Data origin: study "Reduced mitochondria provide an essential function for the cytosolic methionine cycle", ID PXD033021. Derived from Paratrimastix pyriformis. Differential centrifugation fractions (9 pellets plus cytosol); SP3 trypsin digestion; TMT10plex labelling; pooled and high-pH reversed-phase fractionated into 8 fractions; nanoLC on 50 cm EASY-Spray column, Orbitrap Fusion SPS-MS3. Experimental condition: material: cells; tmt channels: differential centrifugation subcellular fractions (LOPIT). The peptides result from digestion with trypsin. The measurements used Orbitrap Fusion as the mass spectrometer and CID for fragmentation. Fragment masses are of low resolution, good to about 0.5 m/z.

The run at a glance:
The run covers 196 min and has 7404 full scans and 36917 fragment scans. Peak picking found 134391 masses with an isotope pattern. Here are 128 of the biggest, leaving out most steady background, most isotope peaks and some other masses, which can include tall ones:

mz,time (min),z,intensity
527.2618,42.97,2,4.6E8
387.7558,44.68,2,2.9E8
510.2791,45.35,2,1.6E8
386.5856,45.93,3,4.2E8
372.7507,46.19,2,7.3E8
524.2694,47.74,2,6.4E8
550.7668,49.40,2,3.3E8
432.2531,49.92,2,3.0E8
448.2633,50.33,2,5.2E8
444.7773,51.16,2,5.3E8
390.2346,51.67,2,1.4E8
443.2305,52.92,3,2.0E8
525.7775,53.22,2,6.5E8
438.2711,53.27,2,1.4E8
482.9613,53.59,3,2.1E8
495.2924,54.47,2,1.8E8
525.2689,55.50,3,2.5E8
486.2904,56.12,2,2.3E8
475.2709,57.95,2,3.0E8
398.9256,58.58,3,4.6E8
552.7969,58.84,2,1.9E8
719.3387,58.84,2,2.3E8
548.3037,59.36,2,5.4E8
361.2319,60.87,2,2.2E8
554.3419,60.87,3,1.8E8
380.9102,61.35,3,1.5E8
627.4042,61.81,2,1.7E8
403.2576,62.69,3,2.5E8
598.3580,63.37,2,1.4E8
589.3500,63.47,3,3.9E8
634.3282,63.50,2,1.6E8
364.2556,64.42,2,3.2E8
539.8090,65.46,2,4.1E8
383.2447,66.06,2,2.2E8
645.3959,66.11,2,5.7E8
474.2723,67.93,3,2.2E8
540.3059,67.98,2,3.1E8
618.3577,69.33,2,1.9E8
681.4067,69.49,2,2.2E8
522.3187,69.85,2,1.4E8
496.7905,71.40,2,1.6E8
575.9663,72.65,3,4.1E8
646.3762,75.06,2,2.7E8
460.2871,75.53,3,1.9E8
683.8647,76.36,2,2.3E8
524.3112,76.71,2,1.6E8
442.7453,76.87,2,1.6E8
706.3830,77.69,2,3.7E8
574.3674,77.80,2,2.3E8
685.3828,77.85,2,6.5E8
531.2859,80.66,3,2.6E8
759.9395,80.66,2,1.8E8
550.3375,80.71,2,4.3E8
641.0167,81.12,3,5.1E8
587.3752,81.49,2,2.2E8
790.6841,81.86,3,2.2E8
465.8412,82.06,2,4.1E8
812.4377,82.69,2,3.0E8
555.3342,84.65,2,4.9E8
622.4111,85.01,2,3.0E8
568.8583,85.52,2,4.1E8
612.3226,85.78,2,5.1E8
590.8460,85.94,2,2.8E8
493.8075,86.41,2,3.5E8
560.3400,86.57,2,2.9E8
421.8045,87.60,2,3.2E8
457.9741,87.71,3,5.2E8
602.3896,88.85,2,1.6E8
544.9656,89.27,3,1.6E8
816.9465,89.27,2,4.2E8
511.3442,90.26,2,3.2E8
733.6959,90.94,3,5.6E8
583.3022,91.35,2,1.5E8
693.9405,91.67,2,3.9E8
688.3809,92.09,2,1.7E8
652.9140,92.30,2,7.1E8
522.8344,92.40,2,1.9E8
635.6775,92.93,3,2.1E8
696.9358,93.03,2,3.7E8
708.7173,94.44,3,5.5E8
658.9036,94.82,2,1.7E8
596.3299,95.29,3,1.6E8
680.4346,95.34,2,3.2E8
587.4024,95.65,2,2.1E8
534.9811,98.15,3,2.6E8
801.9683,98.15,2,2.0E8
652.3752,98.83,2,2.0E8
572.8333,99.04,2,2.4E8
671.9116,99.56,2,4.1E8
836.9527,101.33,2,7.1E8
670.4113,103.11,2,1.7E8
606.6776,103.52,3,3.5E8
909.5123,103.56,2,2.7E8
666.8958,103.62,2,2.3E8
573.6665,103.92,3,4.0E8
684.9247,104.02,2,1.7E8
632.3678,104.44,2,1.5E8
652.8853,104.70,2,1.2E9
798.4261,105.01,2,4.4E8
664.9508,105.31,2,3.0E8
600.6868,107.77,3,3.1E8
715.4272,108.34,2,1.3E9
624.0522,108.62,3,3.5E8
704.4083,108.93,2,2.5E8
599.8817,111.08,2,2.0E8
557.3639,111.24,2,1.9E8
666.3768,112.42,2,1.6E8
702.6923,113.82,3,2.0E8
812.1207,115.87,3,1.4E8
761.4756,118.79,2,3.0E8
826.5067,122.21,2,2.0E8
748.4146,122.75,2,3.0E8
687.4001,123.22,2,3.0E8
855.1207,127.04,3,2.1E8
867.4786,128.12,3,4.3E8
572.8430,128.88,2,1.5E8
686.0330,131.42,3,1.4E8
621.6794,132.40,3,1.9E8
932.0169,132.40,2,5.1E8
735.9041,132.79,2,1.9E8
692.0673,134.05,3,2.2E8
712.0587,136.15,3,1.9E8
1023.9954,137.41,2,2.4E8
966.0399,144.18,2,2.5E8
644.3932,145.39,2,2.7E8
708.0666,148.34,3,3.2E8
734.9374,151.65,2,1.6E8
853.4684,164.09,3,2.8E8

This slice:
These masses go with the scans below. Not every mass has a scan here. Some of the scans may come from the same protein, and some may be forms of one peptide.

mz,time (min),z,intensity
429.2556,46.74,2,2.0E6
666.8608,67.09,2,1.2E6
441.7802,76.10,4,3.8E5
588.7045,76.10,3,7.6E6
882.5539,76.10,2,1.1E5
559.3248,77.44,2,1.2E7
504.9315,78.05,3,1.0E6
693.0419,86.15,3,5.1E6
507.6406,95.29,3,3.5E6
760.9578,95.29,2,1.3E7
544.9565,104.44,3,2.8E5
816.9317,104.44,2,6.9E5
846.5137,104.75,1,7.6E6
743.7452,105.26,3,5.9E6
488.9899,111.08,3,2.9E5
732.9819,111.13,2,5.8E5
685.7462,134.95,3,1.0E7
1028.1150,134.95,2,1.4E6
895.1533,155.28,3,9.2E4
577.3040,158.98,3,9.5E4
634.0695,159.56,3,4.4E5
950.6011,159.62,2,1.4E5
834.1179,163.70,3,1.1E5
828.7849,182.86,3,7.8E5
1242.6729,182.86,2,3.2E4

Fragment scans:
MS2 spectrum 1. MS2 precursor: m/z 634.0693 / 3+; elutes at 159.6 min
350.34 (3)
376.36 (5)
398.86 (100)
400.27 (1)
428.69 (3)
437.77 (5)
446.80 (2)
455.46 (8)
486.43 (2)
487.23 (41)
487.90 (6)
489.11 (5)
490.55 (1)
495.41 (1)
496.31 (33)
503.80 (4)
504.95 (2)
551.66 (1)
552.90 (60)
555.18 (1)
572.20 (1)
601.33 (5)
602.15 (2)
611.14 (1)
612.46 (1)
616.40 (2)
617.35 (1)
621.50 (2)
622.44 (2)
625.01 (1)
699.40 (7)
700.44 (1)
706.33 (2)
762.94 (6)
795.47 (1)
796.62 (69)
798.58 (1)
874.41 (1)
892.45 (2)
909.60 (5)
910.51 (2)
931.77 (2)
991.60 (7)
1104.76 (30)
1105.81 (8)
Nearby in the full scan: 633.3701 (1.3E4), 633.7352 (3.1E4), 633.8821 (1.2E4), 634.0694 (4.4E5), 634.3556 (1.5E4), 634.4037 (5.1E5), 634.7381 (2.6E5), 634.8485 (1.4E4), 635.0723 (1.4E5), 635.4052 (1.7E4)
Proposed peptide: [TMT6plex]-EALFTTVLPPLLK[TMT6plex]
Assignment confidence: 99%
Runners-up: nothing close
Source protein: Proteasome-associated protein ECM29 (PAPYR_4887, A0ABQ8UJV9)
Explained peaks: 376.36: y1, 699.40: y4, 350.34: y4^2+, 796.62: y5, 398.86: y5^2+, 909.60: y6, 455.46: y6^2+, 991.60: b7, 496.31: b7^2+, 1104.76: b8, 552.90: b8^2+, 601.33: b9^2+, 437.77: b6-H2O^2+, 487.23: b7-H2O^2+, 700.44: y4 iso1, 910.51: y6 iso1, 1105.81: b8 iso1

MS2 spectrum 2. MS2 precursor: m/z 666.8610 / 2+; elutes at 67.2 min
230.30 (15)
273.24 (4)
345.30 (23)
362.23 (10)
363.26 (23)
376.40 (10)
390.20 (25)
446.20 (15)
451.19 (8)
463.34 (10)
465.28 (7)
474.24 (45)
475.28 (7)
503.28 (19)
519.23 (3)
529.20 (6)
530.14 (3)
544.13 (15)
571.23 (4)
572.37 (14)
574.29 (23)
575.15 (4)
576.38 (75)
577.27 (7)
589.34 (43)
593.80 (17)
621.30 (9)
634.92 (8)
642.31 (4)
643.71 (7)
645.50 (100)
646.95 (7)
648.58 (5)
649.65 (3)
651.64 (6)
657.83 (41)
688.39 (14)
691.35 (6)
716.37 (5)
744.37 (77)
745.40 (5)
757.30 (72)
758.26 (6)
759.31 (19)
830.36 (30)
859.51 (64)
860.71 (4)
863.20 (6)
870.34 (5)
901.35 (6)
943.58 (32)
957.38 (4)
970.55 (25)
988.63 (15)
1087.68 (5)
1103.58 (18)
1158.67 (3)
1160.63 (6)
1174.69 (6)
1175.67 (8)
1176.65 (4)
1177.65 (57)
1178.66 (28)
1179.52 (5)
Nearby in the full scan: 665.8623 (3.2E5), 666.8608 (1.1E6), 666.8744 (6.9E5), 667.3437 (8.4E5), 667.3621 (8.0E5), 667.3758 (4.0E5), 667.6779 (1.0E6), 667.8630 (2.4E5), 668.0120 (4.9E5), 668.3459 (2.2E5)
Proposed peptide: [TMT6plex]-C[Carbamidomethyl]LVAADIDAR
Assignment confidence: 60%
Runners-up: [TMT6plex]-C[Carbamidomethyl]LAVADIDAR (prob. 5%)
The order of two neighbouring residues is in doubt.
Source protein: Uncharacterized protein (PAPYR_6434, A0ABQ8UF53), if the peptide is right
Explained peaks (first sequence): 474.24: y4, 589.34: y5, 830.36: y8, 943.58: y9, 390.20: b1, 503.28: b2, 744.37: b5, 859.51: b6, 1087.68: b8, 1158.67: b9, 571.23: y5-H2O, 572.37: y5-NH3, 642.31: y6-H2O, 463.34: y9-H2O^2+, 362.23: a1, 574.29: a3, 716.37: a5, 657.83: precursor-H2O^2+, 745.40: b5 iso1, 860.71: b6 iso1

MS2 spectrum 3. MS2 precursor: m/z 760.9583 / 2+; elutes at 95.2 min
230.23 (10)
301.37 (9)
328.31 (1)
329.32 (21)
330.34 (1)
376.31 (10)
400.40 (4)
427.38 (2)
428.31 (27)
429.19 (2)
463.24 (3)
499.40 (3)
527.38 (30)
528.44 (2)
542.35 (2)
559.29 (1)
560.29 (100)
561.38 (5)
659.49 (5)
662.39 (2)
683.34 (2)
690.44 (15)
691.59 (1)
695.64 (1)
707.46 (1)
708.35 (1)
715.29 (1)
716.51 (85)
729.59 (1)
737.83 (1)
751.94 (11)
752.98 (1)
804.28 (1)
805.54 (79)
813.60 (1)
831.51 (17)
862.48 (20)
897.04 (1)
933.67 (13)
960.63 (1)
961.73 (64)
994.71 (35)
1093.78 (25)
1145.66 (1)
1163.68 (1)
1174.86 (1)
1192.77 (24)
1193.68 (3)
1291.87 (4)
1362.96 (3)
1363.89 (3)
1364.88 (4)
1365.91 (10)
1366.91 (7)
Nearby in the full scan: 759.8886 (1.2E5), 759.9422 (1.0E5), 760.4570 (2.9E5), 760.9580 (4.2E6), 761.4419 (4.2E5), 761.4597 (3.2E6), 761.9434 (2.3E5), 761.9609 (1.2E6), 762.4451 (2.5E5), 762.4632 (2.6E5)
Proposed peptide: [TMT6plex]-VVVYDGVPSK[TMT6plex]
Assignment confidence: 99%
Runners-up: nothing close
Source protein: ATP-binding cassette sub-family E member 1 (PAPYR_11696, A0ABQ8U5P2)
Explained peaks: 376.31: y1, 463.24: y2, 560.29: y3, 659.49: y4, 716.51: y5, 831.51: y6, 994.71: y7, 1093.78: y8, 1192.77: y9, 329.32: b1, 428.31: b2, 527.38: b3, 690.44: b4, 805.54: b5, 862.48: b6, 961.73: b7, 1145.66: b9, 542.35: y3-H2O, 301.37: a1, 400.40: a2, 499.40: a3, 662.39: a4, 933.67: a7, 751.94: precursor-H2O^2+, 429.19: b2 iso1, 528.44: b3 iso1, 561.38: y3 iso1, 691.59: b4 iso1, 1193.68: y9 iso1

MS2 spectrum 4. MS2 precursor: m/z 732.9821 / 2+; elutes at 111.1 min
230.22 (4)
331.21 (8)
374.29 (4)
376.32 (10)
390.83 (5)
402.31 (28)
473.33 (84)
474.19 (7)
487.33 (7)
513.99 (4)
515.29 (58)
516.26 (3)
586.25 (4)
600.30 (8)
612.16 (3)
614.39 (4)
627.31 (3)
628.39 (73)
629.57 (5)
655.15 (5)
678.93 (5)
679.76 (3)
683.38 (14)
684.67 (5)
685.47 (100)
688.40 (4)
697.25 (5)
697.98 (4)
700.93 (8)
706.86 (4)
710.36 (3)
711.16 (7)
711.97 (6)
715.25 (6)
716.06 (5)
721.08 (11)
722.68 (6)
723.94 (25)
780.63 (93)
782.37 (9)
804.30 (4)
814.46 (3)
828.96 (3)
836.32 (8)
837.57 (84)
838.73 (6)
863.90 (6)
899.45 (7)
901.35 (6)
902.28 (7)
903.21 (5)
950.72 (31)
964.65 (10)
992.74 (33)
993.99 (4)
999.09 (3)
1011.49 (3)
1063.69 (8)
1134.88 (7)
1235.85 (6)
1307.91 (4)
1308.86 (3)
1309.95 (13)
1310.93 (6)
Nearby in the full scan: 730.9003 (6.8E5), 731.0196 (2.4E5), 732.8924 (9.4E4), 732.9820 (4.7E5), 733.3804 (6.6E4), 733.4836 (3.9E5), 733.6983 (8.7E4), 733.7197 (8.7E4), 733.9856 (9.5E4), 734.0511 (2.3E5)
Proposed peptide: [TMT6plex]-TALLGPPLPK[TMT6plex]
Assignment confidence: 99%
Runners-up: nothing close
Source protein: Proteasome-associated protein ECM29 (PAPYR_4887, A0ABQ8UJV9)
Explained peaks: 376.32: y1, 473.33: y2, 683.38: y4, 780.63: y5, 390.83: y5^2+, 837.57: y6, 950.72: y7, 1063.69: y8, 1134.88: y9, 331.21: b1, 402.31: b2, 515.29: b3, 628.39: b4, 685.47: b5, 782.37: b6, 992.74: b8, 374.29: a2, 487.33: a3, 964.65: a8, 723.94: precursor-H2O^2+, 474.19: y2 iso1, 516.26: b3 iso1, 629.57: b4 iso1, 838.73: y6 iso1

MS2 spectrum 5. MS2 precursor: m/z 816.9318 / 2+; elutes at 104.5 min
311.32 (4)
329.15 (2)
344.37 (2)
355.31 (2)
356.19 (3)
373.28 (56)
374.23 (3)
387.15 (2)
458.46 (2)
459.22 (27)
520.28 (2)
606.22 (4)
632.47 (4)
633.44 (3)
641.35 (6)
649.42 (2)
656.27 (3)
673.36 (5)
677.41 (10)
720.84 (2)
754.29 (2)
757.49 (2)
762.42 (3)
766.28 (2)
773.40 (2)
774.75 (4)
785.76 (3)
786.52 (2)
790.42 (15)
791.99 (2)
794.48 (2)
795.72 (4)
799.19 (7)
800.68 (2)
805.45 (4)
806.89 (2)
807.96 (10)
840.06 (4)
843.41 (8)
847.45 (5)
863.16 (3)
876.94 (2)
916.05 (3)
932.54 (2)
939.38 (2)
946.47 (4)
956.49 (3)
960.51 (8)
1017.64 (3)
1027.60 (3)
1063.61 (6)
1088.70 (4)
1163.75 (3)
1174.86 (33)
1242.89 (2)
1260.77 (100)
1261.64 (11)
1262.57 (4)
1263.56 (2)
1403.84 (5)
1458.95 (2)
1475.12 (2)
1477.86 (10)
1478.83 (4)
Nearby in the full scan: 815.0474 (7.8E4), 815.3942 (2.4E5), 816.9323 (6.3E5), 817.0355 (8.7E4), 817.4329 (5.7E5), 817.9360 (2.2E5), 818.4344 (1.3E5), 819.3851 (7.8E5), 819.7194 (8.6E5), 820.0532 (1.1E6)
Proposed peptide: [TMT6plex]-GGDFALGLGAGDPTR
Assignment confidence: 99%
Runners-up: nothing close
Source protein: Proteasome-associated protein ECM29 (PAPYR_4887, A0ABQ8UJV9)
Explained peaks: 373.28: y3, 673.36: y7, 843.41: y9, 956.49: y10, 1027.60: y11, 1174.86: y12, 459.22: b3, 606.22: b4, 677.41: b5, 790.42: b6, 847.45: b7, 960.51: b8, 1017.64: b9, 1088.70: b10, 1260.77: b12, 355.31: y3-H2O, 356.19: y3-NH3, 656.27: y7-NH3, 773.40: b6-NH3, 762.42: a6, 807.96: precursor-H2O^2+, 374.23: y3 iso1, 1261.64: b12 iso1

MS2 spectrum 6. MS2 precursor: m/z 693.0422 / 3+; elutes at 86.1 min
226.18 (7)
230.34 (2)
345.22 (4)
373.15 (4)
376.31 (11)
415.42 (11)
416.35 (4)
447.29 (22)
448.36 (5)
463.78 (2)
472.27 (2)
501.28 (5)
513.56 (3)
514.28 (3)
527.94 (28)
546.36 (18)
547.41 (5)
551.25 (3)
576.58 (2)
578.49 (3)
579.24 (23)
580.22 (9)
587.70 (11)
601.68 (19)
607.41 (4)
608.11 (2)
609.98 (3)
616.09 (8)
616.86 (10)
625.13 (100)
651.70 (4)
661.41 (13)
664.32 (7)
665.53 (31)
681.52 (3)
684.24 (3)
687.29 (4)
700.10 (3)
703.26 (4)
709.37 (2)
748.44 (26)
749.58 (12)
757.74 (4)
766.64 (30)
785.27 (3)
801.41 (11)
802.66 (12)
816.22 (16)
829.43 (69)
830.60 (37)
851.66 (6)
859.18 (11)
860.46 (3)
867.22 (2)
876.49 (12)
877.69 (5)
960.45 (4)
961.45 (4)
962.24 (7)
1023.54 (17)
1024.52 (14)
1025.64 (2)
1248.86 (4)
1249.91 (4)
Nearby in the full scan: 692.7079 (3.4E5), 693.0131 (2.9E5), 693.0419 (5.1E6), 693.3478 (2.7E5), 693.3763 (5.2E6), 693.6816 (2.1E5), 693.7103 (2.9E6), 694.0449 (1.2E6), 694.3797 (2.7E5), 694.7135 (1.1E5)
Proposed peptide: [TMT6plex]-DAYLHPQFQSDVAK[TMT6plex]
Assignment confidence: 99%
Runners-up: nothing close
Source protein: ATP-binding cassette sub-family E member 1 (PAPYR_11696, A0ABQ8U5P2)
Explained peaks: 376.31: y1, 447.29: y2, 546.36: y3, 661.41: y4, 748.44: y5, 876.49: y6, 1023.54: y7, 625.13: y9^2+, 345.22: b1, 579.24: b3, 829.43: b5, 415.42: b5^2+, 463.78: b6^2+, 527.94: b7^2+, 601.68: b8^2+, 665.53: b9^2+, 766.64: b11^2+, 816.22: b12^2+, 851.66: b13^2+, 551.25: a3, 801.41: a5, 448.36: y2 iso1, 547.41: y3 iso1, 580.22: b3 iso1, 749.58: y5 iso1, 830.60: b5 iso1, 1024.52: y7 iso1

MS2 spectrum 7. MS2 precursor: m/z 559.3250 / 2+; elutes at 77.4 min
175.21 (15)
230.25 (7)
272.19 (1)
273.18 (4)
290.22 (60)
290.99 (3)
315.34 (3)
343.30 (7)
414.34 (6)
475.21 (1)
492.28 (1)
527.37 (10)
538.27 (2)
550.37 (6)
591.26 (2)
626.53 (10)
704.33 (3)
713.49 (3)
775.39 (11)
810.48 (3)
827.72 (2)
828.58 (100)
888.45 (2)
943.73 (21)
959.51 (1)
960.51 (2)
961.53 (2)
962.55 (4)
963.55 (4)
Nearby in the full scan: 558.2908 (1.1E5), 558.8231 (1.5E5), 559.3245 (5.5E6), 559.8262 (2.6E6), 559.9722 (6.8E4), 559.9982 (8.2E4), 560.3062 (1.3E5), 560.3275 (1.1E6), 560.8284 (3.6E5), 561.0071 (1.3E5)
Proposed peptide: [TMT6plex]-IAIVSDDR
Assignment confidence: 99%
Runners-up: nothing close
Source protein: ATP-binding cassette sub-family E member 1 (PAPYR_11696, A0ABQ8U5P2)
Explained peaks: 175.21: y1, 290.22: y2, 492.28: y4, 591.26: y5, 704.33: y6, 775.39: y7, 343.30: b1, 414.34: b2, 527.37: b3, 626.53: b4, 713.49: b5, 828.58: b6, 943.73: b7, 272.19: y2-H2O, 273.18: y2-NH3, 475.21: y4-NH3, 810.48: b6-H2O, 315.34: a1, 550.37: precursor-H2O^2+

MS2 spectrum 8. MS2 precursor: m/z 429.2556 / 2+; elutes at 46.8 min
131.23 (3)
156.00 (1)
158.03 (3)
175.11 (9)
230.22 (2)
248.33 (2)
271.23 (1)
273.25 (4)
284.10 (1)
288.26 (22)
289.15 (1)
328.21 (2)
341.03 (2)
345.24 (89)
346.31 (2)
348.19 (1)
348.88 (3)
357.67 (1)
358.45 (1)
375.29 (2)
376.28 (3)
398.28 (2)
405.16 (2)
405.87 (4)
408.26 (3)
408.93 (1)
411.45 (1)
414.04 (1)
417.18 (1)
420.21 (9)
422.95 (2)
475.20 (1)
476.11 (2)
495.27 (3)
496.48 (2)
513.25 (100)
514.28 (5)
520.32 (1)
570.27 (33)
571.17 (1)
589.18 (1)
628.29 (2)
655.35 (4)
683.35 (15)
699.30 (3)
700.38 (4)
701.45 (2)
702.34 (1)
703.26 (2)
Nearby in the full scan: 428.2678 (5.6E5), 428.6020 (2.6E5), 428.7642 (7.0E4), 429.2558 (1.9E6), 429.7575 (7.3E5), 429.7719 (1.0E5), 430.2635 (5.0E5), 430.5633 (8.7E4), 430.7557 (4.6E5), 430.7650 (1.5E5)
Proposed peptide: unidentified

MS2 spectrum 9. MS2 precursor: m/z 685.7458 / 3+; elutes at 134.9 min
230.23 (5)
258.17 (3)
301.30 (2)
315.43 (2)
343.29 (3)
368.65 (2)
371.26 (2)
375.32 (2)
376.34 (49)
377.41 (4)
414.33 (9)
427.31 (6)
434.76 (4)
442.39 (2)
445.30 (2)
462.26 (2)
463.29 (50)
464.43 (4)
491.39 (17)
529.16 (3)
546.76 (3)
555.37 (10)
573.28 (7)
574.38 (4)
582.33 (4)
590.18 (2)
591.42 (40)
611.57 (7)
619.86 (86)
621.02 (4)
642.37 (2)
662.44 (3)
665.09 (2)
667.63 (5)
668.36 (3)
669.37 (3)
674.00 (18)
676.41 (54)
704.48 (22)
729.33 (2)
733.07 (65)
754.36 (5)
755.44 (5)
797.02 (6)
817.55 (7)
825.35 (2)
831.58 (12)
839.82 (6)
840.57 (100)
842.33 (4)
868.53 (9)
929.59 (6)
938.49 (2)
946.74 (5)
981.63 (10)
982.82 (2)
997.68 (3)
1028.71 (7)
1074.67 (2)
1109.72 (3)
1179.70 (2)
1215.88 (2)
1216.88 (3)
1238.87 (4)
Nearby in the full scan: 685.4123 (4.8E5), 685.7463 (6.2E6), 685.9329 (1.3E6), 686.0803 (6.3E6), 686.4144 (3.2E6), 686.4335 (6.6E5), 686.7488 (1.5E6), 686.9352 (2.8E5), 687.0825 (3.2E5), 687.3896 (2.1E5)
Proposed peptide: [TMT6plex]-ALPATANLQEILQSK[TMT6plex]
Assignment confidence: 99%
Runners-up: nothing close
Source protein: ATP-binding cassette sub-family E member 1 (PAPYR_11696, A0ABQ8U5P2)
Explained peaks: 376.34: y1, 463.29: y2, 591.42: y3, 704.48: y4, 817.55: y5, 946.74: y6, 1074.67: y7, 301.30: b1, 414.33: b2, 582.33: b4, 754.36: b6, 868.53: b7, 434.76: b7^2+, 981.63: b8, 491.39: b8^2+, 1109.72: b9, 555.37: b9^2+, 619.86: b10^2+, 676.41: b11^2+, 733.07: b12^2+, 797.02: b13^2+, 840.57: b14^2+, 445.30: y2-H2O, 929.59: y6-NH3, 831.58: b14-H2O^2+, 377.41: y1 iso1, 464.43: y2 iso1, 982.82: b8 iso1

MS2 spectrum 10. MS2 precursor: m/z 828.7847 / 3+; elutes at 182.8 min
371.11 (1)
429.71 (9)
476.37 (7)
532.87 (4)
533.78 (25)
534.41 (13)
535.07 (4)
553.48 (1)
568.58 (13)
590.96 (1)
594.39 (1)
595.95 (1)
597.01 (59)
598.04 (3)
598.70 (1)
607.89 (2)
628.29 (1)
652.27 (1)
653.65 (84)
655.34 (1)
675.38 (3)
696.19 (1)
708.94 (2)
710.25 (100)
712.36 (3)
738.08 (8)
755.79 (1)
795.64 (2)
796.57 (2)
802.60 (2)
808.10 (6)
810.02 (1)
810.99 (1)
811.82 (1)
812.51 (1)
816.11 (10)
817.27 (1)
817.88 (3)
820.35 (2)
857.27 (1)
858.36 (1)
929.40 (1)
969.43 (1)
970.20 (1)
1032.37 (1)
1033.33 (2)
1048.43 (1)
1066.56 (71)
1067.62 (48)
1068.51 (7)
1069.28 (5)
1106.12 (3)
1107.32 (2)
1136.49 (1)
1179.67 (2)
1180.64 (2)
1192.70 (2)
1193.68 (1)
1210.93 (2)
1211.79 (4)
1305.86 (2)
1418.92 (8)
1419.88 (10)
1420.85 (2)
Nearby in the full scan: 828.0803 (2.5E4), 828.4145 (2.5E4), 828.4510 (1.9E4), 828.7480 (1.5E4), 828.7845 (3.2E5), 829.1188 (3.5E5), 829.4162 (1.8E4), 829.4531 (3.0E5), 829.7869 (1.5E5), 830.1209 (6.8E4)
Proposed peptide: [TMT6plex]-TTFIQMLAGLLPPDEGAEVPR
Assignment confidence: 90%
Runners-up: nothing close
Source protein: ATP-binding cassette sub-family E member 1 (PAPYR_11696, A0ABQ8U5P2)
Explained peaks: 1066.56: y10, 533.78: y10^2+, 675.38: y13^2+, 532.87: b7^2+, 568.58: b8^2+, 1192.70: b9, 597.01: b9^2+, 653.65: b10^2+, 1418.92: b11, 710.25: b11^2+, 1067.62: y10 iso1, 1193.68: b9 iso1

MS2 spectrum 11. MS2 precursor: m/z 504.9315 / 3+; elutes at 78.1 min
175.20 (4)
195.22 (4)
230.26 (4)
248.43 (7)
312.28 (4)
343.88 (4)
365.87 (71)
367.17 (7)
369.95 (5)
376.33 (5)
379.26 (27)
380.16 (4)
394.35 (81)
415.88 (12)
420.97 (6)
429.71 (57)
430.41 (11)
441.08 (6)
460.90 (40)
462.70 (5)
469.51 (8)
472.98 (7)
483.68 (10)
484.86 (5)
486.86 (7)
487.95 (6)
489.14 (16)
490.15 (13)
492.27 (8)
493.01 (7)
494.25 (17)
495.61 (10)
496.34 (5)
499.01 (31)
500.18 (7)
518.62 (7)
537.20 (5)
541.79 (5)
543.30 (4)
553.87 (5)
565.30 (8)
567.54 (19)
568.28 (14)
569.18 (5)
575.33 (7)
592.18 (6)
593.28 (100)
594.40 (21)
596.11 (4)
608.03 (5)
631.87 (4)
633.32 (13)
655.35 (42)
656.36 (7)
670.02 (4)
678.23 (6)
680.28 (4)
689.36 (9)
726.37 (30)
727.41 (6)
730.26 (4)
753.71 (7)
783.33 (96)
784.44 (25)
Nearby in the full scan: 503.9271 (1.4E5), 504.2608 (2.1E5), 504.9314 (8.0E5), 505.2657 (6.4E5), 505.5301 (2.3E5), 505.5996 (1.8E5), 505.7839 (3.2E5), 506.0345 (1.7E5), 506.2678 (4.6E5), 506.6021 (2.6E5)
Proposed peptide: [TMT6plex]-TYVHGAFEFGR
Assignment confidence: 99%
Runners-up: nothing close
Source protein: dolichyl-P-Man:Man5GlcNAc2-PP-dolichol alpha-1,3-mannosyltransferase (PAPYR_257, A0ABQ8UV98)
Explained peaks: 175.20: y1, 379.26: y3, 655.35: y5, 726.37: y6, 783.33: y7, 460.90: y8^2+, 494.25: b2, 593.28: b3, 365.87: b4^2+, 394.35: b5^2+, 429.71: b6^2+, 568.28: b8^2+, 575.33: b3-H2O, 565.30: a3, 499.01: precursor-H2O^3+, 380.16: y3 iso1, 594.40: b3 iso1, 656.36: y5 iso1, 727.41: y6 iso1, 784.44: y7 iso1

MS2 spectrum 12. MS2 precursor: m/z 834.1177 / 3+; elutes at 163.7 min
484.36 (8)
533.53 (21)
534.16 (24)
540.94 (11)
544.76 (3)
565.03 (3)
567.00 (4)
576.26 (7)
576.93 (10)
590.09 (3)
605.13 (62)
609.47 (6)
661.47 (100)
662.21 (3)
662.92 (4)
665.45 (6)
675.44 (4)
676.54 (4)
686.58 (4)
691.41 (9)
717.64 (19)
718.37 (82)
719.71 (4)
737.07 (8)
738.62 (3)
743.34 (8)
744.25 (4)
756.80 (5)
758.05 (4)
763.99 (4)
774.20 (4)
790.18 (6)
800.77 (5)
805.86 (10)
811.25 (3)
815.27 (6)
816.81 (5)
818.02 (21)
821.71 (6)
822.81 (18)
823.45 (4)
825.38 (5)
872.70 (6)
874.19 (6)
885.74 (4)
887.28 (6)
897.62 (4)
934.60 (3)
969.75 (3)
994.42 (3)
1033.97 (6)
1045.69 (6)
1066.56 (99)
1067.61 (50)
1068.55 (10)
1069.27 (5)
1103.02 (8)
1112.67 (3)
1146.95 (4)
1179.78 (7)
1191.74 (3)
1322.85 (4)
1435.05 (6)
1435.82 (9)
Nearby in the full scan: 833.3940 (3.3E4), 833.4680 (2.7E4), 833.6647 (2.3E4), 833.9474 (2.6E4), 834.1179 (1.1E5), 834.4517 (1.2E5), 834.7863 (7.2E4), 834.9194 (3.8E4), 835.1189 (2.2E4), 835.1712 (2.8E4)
Relative to scan 10, the neutral mass is about 16.00 Da heavier. Recurring here: scan 10's y10 and y10^2+. Shifted by that mass, divided by the ion's charge: that scan's b7^2+ to 540.94, b9^2+ to 605.13, b10^2+ to 661.47, b11^2+ to 718.37.
Proposed peptide: [TMT6plex]-TTFIQM[Oxidation]LAGLLPPDEGAEVPR
Assignment confidence: 90%
Runners-up: nothing close
Source protein: ATP-binding cassette sub-family E member 1 (PAPYR_11696, A0ABQ8U5P2)
Explained peaks: 1066.56: y10, 534.16: y10^2+, 1179.78: y11, 484.36: b6^2+, 540.94: b7^2+, 605.13: b9^2+, 661.47: b10^2+, 718.37: b11^2+, 805.86: b13-H2O^2+, 1067.61: y10 iso1

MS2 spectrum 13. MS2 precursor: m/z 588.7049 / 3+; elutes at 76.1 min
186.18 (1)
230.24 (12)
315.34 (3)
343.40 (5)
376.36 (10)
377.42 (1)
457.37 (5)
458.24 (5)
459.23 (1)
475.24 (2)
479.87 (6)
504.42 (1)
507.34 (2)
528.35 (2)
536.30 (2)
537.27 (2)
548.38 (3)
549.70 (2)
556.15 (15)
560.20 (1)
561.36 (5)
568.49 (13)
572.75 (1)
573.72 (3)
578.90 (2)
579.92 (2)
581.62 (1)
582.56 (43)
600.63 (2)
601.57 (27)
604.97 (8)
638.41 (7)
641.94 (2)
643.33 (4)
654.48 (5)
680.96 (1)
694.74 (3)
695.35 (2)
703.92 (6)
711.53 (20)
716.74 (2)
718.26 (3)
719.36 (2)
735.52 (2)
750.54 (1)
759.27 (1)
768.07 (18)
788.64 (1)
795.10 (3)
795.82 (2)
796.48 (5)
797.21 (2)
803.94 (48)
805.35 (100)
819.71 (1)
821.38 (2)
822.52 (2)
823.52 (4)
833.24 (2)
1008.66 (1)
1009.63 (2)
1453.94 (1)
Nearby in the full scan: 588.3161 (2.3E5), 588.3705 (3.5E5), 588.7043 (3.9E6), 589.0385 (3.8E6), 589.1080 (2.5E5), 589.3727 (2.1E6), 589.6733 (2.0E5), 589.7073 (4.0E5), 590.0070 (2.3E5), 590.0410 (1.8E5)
Proposed peptide: [TMT6plex]-LNVSYK[TMT6plex]PQK[TMT6plex]
Assignment confidence: 99%
Runners-up: nothing close
Source protein: ATP-binding cassette sub-family E member 1 (PAPYR_11696, A0ABQ8U5P2)
Explained peaks: 376.36: y1, 601.57: y3, 479.87: y4^2+, 561.36: y5^2+, 604.97: y6^2+, 654.48: y7^2+, 711.53: y8^2+, 343.40: b1, 457.37: b2, 556.15: b3, 643.33: b4, 582.56: b6^2+, 695.35: b8^2+, 315.34: a1, 377.42: y1 iso1

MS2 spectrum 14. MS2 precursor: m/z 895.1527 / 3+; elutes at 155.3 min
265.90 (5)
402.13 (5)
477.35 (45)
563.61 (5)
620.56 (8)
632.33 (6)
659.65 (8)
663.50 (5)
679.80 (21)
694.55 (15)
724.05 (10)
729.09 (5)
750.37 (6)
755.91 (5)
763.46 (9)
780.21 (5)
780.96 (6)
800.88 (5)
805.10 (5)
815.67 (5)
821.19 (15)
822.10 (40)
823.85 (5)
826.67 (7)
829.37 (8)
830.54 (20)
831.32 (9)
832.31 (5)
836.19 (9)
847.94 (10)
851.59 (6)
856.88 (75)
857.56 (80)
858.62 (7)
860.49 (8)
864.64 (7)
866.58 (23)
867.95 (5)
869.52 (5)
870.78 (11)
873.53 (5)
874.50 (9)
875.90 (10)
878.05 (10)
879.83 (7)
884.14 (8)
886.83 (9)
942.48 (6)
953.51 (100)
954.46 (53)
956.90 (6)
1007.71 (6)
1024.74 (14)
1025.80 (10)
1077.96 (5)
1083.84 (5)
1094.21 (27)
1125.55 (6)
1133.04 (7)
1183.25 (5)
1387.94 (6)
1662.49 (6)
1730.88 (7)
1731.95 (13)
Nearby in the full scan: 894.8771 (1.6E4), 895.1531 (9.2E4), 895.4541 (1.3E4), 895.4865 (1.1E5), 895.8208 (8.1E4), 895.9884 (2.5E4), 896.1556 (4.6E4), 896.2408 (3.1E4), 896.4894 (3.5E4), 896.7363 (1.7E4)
Proposed peptide: [TMT6plex]-ATVQSLLNSLMGNTAPPGASAAVQR
Assignment confidence: 90%
Runners-up: nothing close
Source protein: Proteasome-associated protein ECM29 (PAPYR_4887, A0ABQ8UJV9)
Explained peaks: 856.88: y9, 953.51: y10, 477.35: y10^2+, 1024.74: y11, 563.61: y12^2+, 620.56: y13^2+, 1387.94: b11, 694.55: b11^2+, 780.21: b13^2+, 830.54: b14^2+, 1730.88: b15, 1007.71: y11-NH3, 954.46: y10 iso1, 1025.80: y11 iso1

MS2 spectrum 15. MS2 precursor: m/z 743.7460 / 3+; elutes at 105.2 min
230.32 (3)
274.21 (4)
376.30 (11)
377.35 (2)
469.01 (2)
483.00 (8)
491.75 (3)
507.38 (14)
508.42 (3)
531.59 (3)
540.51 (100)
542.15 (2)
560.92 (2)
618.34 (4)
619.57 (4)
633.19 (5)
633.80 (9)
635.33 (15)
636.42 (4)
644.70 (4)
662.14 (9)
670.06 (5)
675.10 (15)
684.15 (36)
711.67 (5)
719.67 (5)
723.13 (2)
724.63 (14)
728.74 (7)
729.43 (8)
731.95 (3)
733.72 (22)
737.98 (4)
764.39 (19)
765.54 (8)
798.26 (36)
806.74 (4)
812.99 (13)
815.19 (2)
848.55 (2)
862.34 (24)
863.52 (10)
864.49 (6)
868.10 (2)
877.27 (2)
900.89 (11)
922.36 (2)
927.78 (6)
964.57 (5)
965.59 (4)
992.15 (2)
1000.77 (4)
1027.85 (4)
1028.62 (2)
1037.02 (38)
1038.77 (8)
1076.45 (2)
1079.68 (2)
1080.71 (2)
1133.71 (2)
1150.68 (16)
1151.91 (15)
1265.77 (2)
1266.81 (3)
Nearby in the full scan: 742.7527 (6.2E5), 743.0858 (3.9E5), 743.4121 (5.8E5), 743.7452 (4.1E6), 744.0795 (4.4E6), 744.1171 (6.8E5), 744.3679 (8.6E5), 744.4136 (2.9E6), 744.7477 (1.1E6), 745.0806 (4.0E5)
Proposed peptide: [TMT6plex]-TK[TMT6plex]FEDWTVEQMK[TMT6plex]
Assignment confidence: 99%
Runners-up: nothing close
Source protein: Gut-specific cysteine proteinase (PAPYR_6315, A0ABQ8UFJ1)
Explained peaks: 376.30: y1, 507.38: y2, 635.33: y3, 764.39: y4, 863.52: y5, 1150.68: y7, 1079.68: b5, 540.51: b5^2+, 684.15: b7^2+, 733.72: b8^2+, 798.26: b9^2+, 862.34: b10^2+, 618.34: y3-NH3, 675.10: b7-H2O^2+, 724.63: b8-H2O^2+, 377.35: y1 iso1, 508.42: y2 iso1, 636.42: y3 iso1, 765.54: y4 iso1, 864.49: y5 iso1

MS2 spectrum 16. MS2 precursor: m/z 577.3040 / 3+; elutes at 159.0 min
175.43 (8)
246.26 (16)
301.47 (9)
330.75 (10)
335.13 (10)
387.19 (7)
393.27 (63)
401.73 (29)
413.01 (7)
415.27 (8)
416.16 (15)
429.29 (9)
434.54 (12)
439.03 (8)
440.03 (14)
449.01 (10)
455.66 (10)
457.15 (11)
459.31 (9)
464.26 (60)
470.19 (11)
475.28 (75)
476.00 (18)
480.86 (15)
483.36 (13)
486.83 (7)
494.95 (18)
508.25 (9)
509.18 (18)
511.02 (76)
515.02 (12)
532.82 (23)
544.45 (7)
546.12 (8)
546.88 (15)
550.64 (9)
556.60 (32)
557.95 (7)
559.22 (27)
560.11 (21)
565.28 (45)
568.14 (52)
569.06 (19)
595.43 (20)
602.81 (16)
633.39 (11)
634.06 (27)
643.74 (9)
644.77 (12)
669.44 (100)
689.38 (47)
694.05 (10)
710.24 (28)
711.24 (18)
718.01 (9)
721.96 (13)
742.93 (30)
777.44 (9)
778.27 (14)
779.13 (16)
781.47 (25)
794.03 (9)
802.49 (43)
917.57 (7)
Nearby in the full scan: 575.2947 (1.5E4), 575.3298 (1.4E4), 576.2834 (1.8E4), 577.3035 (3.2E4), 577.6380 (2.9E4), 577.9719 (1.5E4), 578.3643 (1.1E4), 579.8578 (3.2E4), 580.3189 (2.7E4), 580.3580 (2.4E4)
Proposed peptide: [TMT6plex]-NLTMIFADMAFAR
Assignment confidence: 99%
Runners-up: nothing close
Source protein: Proteasome-associated protein ECM29 (PAPYR_4887, A0ABQ8UJV9)
Explained peaks: 246.26: y2, 393.27: y3, 464.26: y4, 595.43: y5, 781.47: y7, 694.05: y12^2+, 689.38: b4, 802.49: b5, 475.28: b6^2+, 511.02: b7^2+, 568.14: b8^2+, 634.06: b9^2+, 669.44: b10^2+, 742.93: b11^2+, 429.29: a2

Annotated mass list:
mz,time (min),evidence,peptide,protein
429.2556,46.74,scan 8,unassigned,-
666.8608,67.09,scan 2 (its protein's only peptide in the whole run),[TMT6plex]-C[Carbamidomethyl]LVAADIDAR (uncertain),"Uncharacterized protein (A0ABQ8UF53), if the peptide is right (rests on one peptide)"
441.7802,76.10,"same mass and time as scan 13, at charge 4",[TMT6plex]-LNVSYK[TMT6plex]PQK[TMT6plex],ATP-binding cassette sub-family E member 1 (A0ABQ8U5P2)
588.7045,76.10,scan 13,[TMT6plex]-LNVSYK[TMT6plex]PQK[TMT6plex],ATP-binding cassette sub-family E member 1 (A0ABQ8U5P2)
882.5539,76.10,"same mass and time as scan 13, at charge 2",[TMT6plex]-LNVSYK[TMT6plex]PQK[TMT6plex],ATP-binding cassette sub-family E member 1 (A0ABQ8U5P2)
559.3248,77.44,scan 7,[TMT6plex]-IAIVSDDR,ATP-binding cassette sub-family E member 1 (A0ABQ8U5P2)
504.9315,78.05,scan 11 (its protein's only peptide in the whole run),[TMT6plex]-TYVHGAFEFGR,"dolichyl-P-Man:Man5GlcNAc2-PP-dolichol alpha-1,3-mannosyltransferase (A0ABQ8UV98) (rests on one peptide)"
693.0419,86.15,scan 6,[TMT6plex]-DAYLHPQFQSDVAK[TMT6plex],ATP-binding cassette sub-family E member 1 (A0ABQ8U5P2)
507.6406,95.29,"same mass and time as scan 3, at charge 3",[TMT6plex]-VVVYDGVPSK[TMT6plex],ATP-binding cassette sub-family E member 1 (A0ABQ8U5P2)
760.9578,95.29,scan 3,[TMT6plex]-VVVYDGVPSK[TMT6plex],ATP-binding cassette sub-family E member 1 (A0ABQ8U5P2)
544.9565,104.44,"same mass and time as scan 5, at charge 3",[TMT6plex]-GGDFALGLGAGDPTR,Proteasome-associated protein ECM29 (A0ABQ8UJV9)
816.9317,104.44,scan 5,[TMT6plex]-GGDFALGLGAGDPTR,Proteasome-associated protein ECM29 (A0ABQ8UJV9)
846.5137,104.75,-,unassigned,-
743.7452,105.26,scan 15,[TMT6plex]-TK[TMT6plex]FEDWTVEQMK[TMT6plex],Gut-specific cysteine proteinase (A0ABQ8UFJ1)
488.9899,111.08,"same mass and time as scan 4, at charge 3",[TMT6plex]-TALLGPPLPK[TMT6plex],Proteasome-associated protein ECM29 (A0ABQ8UJV9)
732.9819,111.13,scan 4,[TMT6plex]-TALLGPPLPK[TMT6plex],Proteasome-associated protein ECM29 (A0ABQ8UJV9)
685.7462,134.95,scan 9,[TMT6plex]-ALPATANLQEILQSK[TMT6plex],ATP-binding cassette sub-family E member 1 (A0ABQ8U5P2)
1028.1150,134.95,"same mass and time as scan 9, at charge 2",[TMT6plex]-ALPATANLQEILQSK[TMT6plex],ATP-binding cassette sub-family E member 1 (A0ABQ8U5P2)
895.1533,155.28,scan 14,[TMT6plex]-ATVQSLLNSLMGNTAPPGASAAVQR,Proteasome-associated protein ECM29 (A0ABQ8UJV9)
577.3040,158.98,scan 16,[TMT6plex]-NLTMIFADMAFAR,Proteasome-associated protein ECM29 (A0ABQ8UJV9)
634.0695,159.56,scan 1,[TMT6plex]-EALFTTVLPPLLK[TMT6plex],Proteasome-associated protein ECM29 (A0ABQ8UJV9)
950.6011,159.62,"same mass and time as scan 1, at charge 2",[TMT6plex]-EALFTTVLPPLLK[TMT6plex],Proteasome-associated protein ECM29 (A0ABQ8UJV9)
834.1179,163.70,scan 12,[TMT6plex]-TTFIQM[Oxidation]LAGLLPPDEGAEVPR,ATP-binding cassette sub-family E member 1 (A0ABQ8U5P2)
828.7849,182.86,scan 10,[TMT6plex]-TTFIQMLAGLLPPDEGAEVPR,ATP-binding cassette sub-family E member 1 (A0ABQ8U5P2)
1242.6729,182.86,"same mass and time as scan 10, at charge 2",[TMT6plex]-TTFIQMLAGLLPPDEGAEVPR,ATP-binding cassette sub-family E member 1 (A0ABQ8U5P2)

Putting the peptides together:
- Scans 1, 4, 5, 14 and 16: 5 peptides of Proteasome-associated protein ECM29 (PAPYR_4887, A0ABQ8UJV9). These scans cover residues 84-96, 340-349, 892-904, 1415-1429 and 1590-1614 of its 2239 residues.
- Scans 3, 6, 7, 9, 10, 12 and 13: 6 peptides of ATP-binding cassette sub-family E member 1 (PAPYR_11696, A0ABQ8U5P2). These scans cover residues 20-27, 196-210, 406-435, 454-467 and 552-561 of its 621 residues.